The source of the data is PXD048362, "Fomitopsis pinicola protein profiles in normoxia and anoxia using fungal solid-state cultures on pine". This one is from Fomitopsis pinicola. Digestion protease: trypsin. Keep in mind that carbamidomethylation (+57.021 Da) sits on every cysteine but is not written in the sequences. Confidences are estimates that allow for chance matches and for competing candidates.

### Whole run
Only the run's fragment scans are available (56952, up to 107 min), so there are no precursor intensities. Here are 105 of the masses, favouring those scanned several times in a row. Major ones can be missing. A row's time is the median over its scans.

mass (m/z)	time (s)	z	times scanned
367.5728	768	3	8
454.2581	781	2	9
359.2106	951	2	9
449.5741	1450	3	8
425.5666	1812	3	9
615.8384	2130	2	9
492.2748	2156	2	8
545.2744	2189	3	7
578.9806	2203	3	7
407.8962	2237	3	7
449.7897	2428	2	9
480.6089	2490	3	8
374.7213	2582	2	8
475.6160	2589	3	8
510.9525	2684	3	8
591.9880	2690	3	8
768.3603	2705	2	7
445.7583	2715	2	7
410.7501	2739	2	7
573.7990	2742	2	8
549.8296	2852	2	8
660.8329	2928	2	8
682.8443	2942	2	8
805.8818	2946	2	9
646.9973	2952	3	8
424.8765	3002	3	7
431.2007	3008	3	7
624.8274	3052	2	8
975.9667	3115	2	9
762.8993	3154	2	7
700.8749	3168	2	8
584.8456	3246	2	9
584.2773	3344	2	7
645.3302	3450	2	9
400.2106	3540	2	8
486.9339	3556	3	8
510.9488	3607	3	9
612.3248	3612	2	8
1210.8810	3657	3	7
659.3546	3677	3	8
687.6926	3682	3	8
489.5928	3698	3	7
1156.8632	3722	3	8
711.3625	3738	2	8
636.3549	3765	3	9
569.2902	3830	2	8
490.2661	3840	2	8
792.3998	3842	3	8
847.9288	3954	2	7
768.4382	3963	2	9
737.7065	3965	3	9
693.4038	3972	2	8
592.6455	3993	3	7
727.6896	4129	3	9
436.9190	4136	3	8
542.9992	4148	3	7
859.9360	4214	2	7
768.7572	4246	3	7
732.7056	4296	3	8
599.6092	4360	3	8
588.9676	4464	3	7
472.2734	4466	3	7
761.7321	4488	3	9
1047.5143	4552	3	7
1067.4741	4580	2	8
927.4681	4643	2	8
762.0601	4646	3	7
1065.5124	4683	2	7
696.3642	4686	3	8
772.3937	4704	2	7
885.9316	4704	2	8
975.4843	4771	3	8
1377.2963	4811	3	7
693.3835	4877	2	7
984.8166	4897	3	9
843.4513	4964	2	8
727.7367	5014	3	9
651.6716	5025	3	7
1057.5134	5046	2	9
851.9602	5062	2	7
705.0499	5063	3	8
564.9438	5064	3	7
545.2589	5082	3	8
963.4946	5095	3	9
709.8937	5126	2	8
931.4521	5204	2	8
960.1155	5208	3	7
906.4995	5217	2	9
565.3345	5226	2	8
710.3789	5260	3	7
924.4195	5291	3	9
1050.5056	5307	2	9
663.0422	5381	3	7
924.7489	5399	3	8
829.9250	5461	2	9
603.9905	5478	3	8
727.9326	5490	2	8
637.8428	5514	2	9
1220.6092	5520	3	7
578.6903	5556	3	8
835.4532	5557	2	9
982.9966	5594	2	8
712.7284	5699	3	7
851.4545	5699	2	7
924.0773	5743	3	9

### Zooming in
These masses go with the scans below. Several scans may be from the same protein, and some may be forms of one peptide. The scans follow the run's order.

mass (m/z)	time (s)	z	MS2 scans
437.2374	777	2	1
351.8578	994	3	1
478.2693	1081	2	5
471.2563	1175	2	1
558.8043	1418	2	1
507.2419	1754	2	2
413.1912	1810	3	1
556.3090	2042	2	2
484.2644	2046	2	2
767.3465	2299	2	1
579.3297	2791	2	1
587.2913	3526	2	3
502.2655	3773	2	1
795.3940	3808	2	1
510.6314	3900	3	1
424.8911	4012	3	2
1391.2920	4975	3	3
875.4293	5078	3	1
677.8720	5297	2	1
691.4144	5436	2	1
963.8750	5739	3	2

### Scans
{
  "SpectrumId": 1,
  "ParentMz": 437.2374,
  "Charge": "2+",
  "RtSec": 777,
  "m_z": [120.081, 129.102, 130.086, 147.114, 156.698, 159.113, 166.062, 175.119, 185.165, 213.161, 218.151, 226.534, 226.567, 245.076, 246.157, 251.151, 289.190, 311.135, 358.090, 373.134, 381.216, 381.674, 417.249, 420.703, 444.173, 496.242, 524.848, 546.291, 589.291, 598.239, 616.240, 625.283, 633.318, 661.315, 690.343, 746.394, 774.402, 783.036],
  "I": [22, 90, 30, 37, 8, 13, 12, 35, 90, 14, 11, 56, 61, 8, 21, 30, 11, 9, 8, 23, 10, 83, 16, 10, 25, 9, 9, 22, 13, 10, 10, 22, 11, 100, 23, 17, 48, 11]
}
Matched peaks: y1-18 = 129.102, y1-17 = 130.086, y1 = 147.114, a2 = 185.165, b2 = 213.161, y2 = 218.151, y3 = 289.190, int. DEQ = 373.134, y4 = 417.249, int. DEQA = 444.173, y5 = 546.291, y6 = 661.315, y7 = 774.402
Sequence: VLDEQAAK [99%]
Protein: Glutamate synthase [NADH] (FOMPIDRAFT_1044546, S8ELY4, Fomitopsis schrenkii)

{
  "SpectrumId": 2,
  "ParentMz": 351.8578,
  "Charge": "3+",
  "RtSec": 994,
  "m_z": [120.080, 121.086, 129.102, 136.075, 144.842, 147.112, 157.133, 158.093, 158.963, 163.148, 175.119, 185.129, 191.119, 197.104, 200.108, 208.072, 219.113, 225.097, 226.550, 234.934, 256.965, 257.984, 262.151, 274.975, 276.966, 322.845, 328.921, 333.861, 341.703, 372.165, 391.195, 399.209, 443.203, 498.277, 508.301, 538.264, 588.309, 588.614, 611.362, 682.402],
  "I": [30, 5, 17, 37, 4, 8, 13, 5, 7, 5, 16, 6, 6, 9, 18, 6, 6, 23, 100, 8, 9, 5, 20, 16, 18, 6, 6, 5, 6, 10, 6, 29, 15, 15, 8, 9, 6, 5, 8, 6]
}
Matched peaks: immonium F = 120.080, immonium F M+1 = 121.086, y1-17 = 158.093, y1 = 175.119, a2 = 197.104, y3(2+) = 200.108, b2 = 225.097, y2 = 262.151, y8(3+) = 322.845, y6(2+) = 341.703, b3 = 372.165, y3 = 399.209, b4 = 443.203, y4 = 498.277, y5 = 611.362, y6 = 682.402
Sequence: SHFALVHSR [99%]
Protein: Glutamate synthase [NADH] (FOMPIDRAFT_1044546, S8ELY4, Fomitopsis schrenkii)

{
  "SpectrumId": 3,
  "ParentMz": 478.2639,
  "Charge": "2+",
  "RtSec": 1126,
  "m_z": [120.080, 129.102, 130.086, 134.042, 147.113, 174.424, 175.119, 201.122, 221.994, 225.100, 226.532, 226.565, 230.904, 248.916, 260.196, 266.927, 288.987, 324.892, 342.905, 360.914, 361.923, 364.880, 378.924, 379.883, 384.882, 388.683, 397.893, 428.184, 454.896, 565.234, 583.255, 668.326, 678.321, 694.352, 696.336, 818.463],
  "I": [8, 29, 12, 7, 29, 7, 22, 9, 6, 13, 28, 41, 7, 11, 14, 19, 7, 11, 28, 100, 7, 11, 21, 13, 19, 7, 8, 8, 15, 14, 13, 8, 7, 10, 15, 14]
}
Matched peaks: y1-18 = 129.102, y1-17 = 130.086, y1 = 147.113, b2 = 225.100, y2 = 260.196, b6-18 = 565.234, b6 = 583.255, b7-18 = 678.321, b7 = 696.336, y8 = 818.463
Sequence: HSVDSGILK [99%]
Protein: Glutamate synthase [NADH] (FOMPIDRAFT_1044546, S8ELY4, Fomitopsis schrenkii)

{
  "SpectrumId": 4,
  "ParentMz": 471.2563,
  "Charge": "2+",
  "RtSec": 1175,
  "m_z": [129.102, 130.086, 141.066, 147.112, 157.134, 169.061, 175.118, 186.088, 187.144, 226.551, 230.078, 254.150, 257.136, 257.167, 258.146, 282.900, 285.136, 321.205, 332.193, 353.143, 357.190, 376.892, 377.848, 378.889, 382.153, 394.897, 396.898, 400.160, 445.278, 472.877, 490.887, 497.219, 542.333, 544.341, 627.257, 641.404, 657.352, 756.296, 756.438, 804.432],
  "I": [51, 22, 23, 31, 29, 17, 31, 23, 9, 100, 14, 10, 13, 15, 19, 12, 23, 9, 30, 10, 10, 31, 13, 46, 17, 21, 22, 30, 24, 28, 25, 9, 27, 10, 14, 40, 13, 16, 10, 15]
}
Matched peaks: y1-18 = 129.102, y1-17 = 130.086, y1 = 147.112, b2-17 = 169.061, b2 = 186.088, int. PVG = 254.150, y2-17 = 258.146, y6(2+) = 321.205, y4 = 445.278, y5 = 544.341, y6 = 641.404, y7 = 756.438
Sequence: ANDPVGLQK [99%]
Protein: Glutamate synthase [NADH] (FOMPIDRAFT_1044546, S8ELY4, Fomitopsis schrenkii)
Probably co-isolated: HFDPIGQK (2+, m/z 471.25): b2 = 285.136, y3 = 332.193, b3 = 400.160, b4 = 497.219, y5 = 542.333, y7 = 804.432

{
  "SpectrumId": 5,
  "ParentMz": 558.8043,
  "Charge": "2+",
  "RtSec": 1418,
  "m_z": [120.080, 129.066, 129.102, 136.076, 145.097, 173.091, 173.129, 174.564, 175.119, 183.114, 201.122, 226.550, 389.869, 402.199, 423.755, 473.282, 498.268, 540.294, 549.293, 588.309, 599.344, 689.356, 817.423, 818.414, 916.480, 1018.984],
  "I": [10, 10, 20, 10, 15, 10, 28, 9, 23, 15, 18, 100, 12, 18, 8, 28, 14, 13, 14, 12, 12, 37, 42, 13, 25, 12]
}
Matched peaks: a2 = 173.129, y1 = 175.119, b2-18 = 183.114, b2 = 201.122, y4 = 473.282, y5 = 588.309, y6 = 689.356, y7 = 817.423, y8 = 916.480
Sequence: VTVQTDGQIR [99%]
Protein: Glutamate synthase [NADH] (FOMPIDRAFT_1044546, S8ELY4, Fomitopsis schrenkii)

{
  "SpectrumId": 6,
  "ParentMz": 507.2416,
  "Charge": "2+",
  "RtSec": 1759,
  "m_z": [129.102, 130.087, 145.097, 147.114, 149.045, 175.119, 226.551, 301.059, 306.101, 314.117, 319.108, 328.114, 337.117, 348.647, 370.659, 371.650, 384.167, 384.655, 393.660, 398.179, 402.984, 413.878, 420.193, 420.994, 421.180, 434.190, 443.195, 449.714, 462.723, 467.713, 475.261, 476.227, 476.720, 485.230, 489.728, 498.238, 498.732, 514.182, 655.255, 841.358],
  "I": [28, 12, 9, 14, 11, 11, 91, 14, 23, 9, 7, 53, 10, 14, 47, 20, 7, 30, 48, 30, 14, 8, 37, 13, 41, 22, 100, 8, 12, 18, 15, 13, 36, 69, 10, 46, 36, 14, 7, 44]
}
Matched peaks: none made
Sequence: not identified

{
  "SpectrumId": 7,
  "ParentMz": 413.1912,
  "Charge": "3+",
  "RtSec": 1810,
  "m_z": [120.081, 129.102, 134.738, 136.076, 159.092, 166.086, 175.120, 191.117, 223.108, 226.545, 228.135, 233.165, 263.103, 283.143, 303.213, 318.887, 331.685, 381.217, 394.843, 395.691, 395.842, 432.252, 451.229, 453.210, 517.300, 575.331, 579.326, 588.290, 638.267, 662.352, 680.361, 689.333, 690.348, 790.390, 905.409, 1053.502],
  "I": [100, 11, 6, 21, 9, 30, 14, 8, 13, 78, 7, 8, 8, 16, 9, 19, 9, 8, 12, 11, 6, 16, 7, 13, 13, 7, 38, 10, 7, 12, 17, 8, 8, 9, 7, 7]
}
Matched peaks: immonium F = 120.081, y1 = 175.120, y6(2+) = 395.691, y3 = 451.229, y7(2+) = 453.210, y4 = 588.290, y5 = 689.333, y6 = 790.390, y7 = 905.409
Sequence: GGAFDTTHFER [99%]
Protein: Glutamate synthase [NADH] (FOMPIDRAFT_1044546, S8ELY4, Fomitopsis schrenkii)

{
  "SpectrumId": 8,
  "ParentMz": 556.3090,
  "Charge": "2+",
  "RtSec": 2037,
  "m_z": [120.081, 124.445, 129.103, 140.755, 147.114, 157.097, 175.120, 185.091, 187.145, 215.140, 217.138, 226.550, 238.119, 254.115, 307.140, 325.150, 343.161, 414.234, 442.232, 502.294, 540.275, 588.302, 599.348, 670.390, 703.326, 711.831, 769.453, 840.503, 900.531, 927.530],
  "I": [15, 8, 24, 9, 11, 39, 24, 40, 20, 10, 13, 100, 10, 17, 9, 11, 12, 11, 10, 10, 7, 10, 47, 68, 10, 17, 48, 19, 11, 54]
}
Matched peaks: a2 = 157.097, y1 = 175.120, b2 = 185.091, b3-18 = 254.115, b4-18 = 325.150, b4 = 343.161, a5 = 414.234, b5 = 442.232, y4 = 502.294, y5 = 599.348, y6 = 670.390, y7 = 769.453, y8 = 840.503, y9 = 927.530
Sequence: SPSAVAPVIDR [99%]
Protein: Protein farnesyltransferase subunit beta (FOMPIDRAFT_1026539, S8DQG1, Fomitopsis schrenkii)

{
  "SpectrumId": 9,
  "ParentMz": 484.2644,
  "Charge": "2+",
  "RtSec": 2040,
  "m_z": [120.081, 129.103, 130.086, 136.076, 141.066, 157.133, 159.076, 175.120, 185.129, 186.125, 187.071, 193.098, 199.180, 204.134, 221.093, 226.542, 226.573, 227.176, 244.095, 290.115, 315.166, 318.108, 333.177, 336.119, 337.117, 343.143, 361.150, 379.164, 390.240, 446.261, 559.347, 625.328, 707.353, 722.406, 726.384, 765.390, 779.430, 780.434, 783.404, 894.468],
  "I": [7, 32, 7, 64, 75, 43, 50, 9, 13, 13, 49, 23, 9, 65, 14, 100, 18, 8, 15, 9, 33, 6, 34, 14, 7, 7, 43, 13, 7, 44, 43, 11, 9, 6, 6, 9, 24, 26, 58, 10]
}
Matched peaks: immonium Y = 136.076, a2 = 157.133, y1 = 175.120, b2 = 185.129, y5 = 625.328, y6 = 726.384, y7-18 = 765.390, y7 = 783.404
Sequence: ALGTSLSYR [99%]
Protein: Glutamate synthase [NADH] (FOMPIDRAFT_1044546, S8ELY4, Fomitopsis schrenkii)
Probably co-isolated: ADGYILEGK (2+, m/z 483.25): b2 = 187.071, y2 = 204.134, b3 = 244.095, y3 = 333.177, y4 = 446.261, y5 = 559.347, y7 = 779.430, y8 = 894.468

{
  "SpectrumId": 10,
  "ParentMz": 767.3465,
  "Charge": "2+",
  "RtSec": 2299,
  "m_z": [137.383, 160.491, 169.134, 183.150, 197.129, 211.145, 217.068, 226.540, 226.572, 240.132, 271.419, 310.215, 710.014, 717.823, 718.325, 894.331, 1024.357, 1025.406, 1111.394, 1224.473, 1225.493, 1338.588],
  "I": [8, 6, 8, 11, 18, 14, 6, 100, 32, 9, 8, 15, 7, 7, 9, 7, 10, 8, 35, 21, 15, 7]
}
Matched peaks: a2 = 169.134, b2 = 197.129, b3 = 310.215, y13(2+) = 717.823, y13(2+) M+1 = 718.325, y9 = 1024.357, y10 = 1111.394, y11 = 1224.473
Sequence: VPIISGDCDDEGTR [90%]
Protein: Carboxylic ester hydrolase (FOMPIDRAFT_1038943, S8DKC7, Fomitopsis schrenkii)

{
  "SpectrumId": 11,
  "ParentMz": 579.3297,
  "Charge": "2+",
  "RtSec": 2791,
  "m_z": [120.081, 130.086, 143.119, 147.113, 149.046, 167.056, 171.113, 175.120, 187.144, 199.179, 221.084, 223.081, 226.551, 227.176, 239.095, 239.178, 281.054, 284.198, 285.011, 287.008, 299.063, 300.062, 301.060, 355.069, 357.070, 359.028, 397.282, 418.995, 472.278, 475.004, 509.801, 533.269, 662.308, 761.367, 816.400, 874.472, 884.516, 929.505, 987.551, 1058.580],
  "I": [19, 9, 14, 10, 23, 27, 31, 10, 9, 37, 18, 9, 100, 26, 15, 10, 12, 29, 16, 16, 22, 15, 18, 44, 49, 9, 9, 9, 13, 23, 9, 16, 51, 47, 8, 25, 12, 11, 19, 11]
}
Matched peaks: a2 = 143.119, b2 = 171.113, y1 = 175.120, b3 = 284.198, b4 = 397.282, y5 = 533.269, y6 = 662.308, y8 = 874.472, y9 = 987.551, y10 = 1058.580
Sequence: VALLVETGEAR [99%]
Protein: Glutamate synthase [NADH] (FOMPIDRAFT_1044546, S8ELY4, Fomitopsis schrenkii)

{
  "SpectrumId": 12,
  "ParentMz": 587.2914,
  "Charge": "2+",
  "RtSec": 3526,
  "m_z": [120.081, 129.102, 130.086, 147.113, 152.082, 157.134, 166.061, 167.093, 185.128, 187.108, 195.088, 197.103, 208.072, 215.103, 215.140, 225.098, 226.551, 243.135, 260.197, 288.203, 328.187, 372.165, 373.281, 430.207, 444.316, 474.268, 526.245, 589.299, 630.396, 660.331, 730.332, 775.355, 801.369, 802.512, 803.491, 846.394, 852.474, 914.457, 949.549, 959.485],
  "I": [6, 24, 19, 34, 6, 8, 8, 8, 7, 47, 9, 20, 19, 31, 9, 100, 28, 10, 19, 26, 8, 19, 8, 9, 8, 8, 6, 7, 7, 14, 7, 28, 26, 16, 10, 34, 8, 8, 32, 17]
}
Matched peaks: none made
Sequence: no reliable match
A peptide near this m/z would explain some peaks: SHFTAWALLK (2+, m/z 587.32): y1 = 147.113, b2 = 225.098, y2 = 260.197, b3 = 372.165, y3 = 373.281, y4 = 444.316, y5 = 630.396, b6 = 730.332, b7 = 801.369, b8 = 914.457, y8 = 949.549

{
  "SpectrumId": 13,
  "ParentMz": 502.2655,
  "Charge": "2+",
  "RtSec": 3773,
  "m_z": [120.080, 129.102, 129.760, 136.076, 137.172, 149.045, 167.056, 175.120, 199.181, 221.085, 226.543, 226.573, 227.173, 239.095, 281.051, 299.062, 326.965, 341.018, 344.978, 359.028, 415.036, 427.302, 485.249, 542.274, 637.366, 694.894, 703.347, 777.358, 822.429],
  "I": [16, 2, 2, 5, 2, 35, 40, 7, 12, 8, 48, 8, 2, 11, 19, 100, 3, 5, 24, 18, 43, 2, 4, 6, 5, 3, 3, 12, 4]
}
Matched peaks: immonium F = 120.080, immonium Y = 136.076, y1 = 175.120, a2 = 199.181, b2 = 227.173, y3 = 485.249, y5 = 777.358
Sequence: LIYEYFR [30%]
Protein: Glutamate synthase [NADH] (FOMPIDRAFT_1044546, S8ELY4, Fomitopsis schrenkii), if the peptide is right

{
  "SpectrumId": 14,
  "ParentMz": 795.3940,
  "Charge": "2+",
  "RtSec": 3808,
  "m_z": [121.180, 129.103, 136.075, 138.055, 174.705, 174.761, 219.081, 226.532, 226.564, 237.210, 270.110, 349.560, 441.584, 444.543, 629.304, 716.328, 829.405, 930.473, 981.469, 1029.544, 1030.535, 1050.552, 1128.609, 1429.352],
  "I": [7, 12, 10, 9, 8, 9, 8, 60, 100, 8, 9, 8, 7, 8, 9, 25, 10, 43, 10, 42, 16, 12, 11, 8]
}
Matched peaks: immonium Y = 136.075, b3-18 = 270.110, y5 = 629.304, y6 = 716.328, y7 = 829.405, y8 = 930.473, y9 = 1029.544, y10 = 1128.609
Sequence: ASESSVVTLSYGSFR [90%]
Protein: Carboxylic ester hydrolase (FOMPIDRAFT_1038943, S8DKC7, Fomitopsis schrenkii)

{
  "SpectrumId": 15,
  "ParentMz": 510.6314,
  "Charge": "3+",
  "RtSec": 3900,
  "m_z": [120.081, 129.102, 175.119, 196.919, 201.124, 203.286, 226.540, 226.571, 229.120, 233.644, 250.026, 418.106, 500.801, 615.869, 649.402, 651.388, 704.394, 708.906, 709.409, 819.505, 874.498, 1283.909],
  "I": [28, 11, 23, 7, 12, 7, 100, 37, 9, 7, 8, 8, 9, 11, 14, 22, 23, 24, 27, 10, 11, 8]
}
Matched peaks: y1 = 175.119, a2 = 201.124, b2 = 229.120, y10(2+) = 615.869, y11(2+) = 651.388, y12(2+) = 708.906, y12(2+) M+1 = 709.409
Sequence: IDATLLRPYLAQR [90%]
Protein: Uncharacterized protein (FOMPIDRAFT_1028464, S8EEY8, Fomitopsis schrenkii)

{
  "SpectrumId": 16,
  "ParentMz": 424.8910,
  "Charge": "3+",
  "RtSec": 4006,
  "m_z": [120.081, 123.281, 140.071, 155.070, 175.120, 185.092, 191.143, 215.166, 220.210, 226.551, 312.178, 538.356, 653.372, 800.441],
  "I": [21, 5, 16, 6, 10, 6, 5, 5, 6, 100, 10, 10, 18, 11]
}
Matched peaks: immonium F = 120.081, y1 = 175.120, y2 = 312.178, y5 = 653.372, y6 = 800.441
Sequence: ETEIFDLIHR [99%]
Protein: Xylanolytic transcriptional activator regulatory domain-containing protein (FOMPIDRAFT_63796, S8DK21, Fomitopsis schrenkii)

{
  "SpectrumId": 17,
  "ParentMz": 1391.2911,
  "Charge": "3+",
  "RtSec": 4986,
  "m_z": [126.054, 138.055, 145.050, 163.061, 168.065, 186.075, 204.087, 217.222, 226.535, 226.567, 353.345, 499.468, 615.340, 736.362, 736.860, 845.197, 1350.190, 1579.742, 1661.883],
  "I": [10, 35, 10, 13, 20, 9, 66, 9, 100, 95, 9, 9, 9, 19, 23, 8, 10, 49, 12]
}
Matched peaks: none made
Sequence: no reliable match

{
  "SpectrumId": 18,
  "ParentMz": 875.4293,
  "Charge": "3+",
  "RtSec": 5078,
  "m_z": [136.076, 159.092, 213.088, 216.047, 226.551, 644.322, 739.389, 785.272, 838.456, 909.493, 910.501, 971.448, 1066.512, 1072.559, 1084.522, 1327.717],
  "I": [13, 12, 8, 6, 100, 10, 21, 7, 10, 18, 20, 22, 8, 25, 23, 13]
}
Matched peaks: immonium Y = 136.076, int. PD = 213.088, y6 = 739.389, y7 = 838.456, y8 = 909.493, y8 M+1 = 910.501, b9 = 971.448, b10-18 = 1066.512, y9 = 1072.559, b10 = 1084.522
Sequence: EAERDIGAELPDAGQYAVGNVFFR [90%]
Protein: Glutamate synthase [NADH] (FOMPIDRAFT_1044546, S8ELY4, Fomitopsis schrenkii)

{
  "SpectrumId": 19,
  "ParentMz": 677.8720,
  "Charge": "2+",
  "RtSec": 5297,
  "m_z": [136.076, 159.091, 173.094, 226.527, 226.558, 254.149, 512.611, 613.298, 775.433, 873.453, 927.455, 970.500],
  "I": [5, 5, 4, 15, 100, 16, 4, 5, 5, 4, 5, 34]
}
Matched peaks: immonium Y = 136.076, b3-18 = 254.149, y5 = 613.298, y7 = 873.453, y8 = 970.500
Sequence: ASLLPFLTSYSR [90%]
Protein: Xylanolytic transcriptional activator regulatory domain-containing protein (FOMPIDRAFT_63796, S8DK21, Fomitopsis schrenkii)

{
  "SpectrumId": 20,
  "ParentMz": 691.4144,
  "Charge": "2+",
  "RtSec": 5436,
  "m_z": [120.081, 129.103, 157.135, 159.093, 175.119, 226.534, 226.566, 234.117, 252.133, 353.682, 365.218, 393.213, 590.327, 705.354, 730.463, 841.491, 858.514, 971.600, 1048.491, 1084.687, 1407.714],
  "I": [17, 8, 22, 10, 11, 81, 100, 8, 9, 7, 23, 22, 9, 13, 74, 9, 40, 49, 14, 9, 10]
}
Matched peaks: immonium F = 120.081, y1 = 175.119, b4-18 = 393.213, y6 = 730.463, y7-17 = 841.491, y7 = 858.514, y8 = 971.600, y9 = 1084.687
Sequence: EPAILQPFVVLR [90%]
Protein: Glutamate synthase [NADH] (FOMPIDRAFT_1044546, S8ELY4, Fomitopsis schrenkii)

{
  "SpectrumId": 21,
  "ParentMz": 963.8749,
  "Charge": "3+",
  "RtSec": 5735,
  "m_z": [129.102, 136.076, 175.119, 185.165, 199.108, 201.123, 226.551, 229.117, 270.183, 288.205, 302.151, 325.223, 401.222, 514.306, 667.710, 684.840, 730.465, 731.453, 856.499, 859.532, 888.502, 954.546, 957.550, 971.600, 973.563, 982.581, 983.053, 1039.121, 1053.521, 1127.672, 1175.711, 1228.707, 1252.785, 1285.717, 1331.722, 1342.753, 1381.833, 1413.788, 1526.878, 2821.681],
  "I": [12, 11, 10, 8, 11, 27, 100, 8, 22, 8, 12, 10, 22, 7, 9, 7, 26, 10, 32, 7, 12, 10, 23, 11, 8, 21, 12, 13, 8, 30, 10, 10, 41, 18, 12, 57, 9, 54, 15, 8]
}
Relative to scan 20, the neutral mass is about 1507.79 Da heavier. The peaks in common include that scan's y1, y6 and y8.
Matched peaks: y1 = 175.119, a2 = 201.123, b2 = 229.117, y2 = 288.205, y6 = 730.465, y8 = 971.600, y19-18(2+) = 973.563, y19(2+) = 982.581, y20(2+) = 1039.121, y11 = 1252.785, y12 = 1381.833
Sequence: EVPTDGTILGPAAASKEPAILQPFVVLR [90%]
Protein: Glutamate synthase [NADH] (FOMPIDRAFT_1044546, S8ELY4, Fomitopsis schrenkii)

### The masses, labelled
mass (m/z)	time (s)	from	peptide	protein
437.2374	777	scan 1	VLDEQAAK	Glutamate synthase [NADH] (S8ELY4)
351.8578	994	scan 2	SHFALVHSR	Glutamate synthase [NADH] (S8ELY4)
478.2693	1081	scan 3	HSVDSGILK	Glutamate synthase [NADH] (S8ELY4)
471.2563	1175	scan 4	ANDPVGLQK	Glutamate synthase [NADH] (S8ELY4)
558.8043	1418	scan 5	VTVQTDGQIR	Glutamate synthase [NADH] (S8ELY4)
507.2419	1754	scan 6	unknown	-
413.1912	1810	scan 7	GGAFDTTHFER	Glutamate synthase [NADH] (S8ELY4)
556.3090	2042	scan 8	SPSAVAPVIDR	Protein farnesyltransferase subunit beta (S8DQG1)
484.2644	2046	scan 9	ALGTSLSYR	Glutamate synthase [NADH] (S8ELY4)
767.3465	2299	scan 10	VPIISGDCDDEGTR	Carboxylic ester hydrolase (S8DKC7)
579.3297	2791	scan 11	VALLVETGEAR	Glutamate synthase [NADH] (S8ELY4)
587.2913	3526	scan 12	unknown	-
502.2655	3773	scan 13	LIYEYFR (only a guess)	Glutamate synthase [NADH] (S8ELY4), if the peptide is right
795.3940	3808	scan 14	ASESSVVTLSYGSFR	Carboxylic ester hydrolase (S8DKC7)
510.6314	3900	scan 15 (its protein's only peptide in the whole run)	IDATLLRPYLAQR	Uncharacterized protein (S8EEY8) (rests on one peptide)
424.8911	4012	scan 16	ETEIFDLIHR	Xylanolytic transcriptional activator regulatory domain-containing protein (S8DK21)
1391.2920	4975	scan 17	unknown	-
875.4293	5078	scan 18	EAERDIGAELPDAGQYAVGNVFFR	Glutamate synthase [NADH] (S8ELY4)
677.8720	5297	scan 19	ASLLPFLTSYSR	Xylanolytic transcriptional activator regulatory domain-containing protein (S8DK21)
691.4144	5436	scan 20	EPAILQPFVVLR	Glutamate synthase [NADH] (S8ELY4)
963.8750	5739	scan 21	EVPTDGTILGPAAASKEPAILQPFVVLR	Glutamate synthase [NADH] (S8ELY4)

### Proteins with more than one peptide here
- Scans 1, 2, 3, 4, 5, 7, 9, 11, 18, 20 and 21: 11 peptides of Glutamate synthase [NADH] (FOMPIDRAFT_1044546, S8ELY4, Fomitopsis schrenkii). These scans cover residues 116-148, 169-196, 207-217, 271-279, 718-728, 777-785, 1150-1159, 1329-1337 and 1553-1560 of its 2153 residues. Scan 13 may belong here too.
- Scans 10 and 14: 2 peptides of Carboxylic ester hydrolase (FOMPIDRAFT_1038943, S8DKC7, Fomitopsis schrenkii). These scans cover residues 25-39 and 345-358 of its 556 residues.
- Scans 16 and 19: 2 peptides of Xylanolytic transcriptional activator regulatory domain-containing protein (FOMPIDRAFT_63796, S8DK21, Fomitopsis schrenkii). These scans cover residues 488-499 and 582-591 of its 781 residues.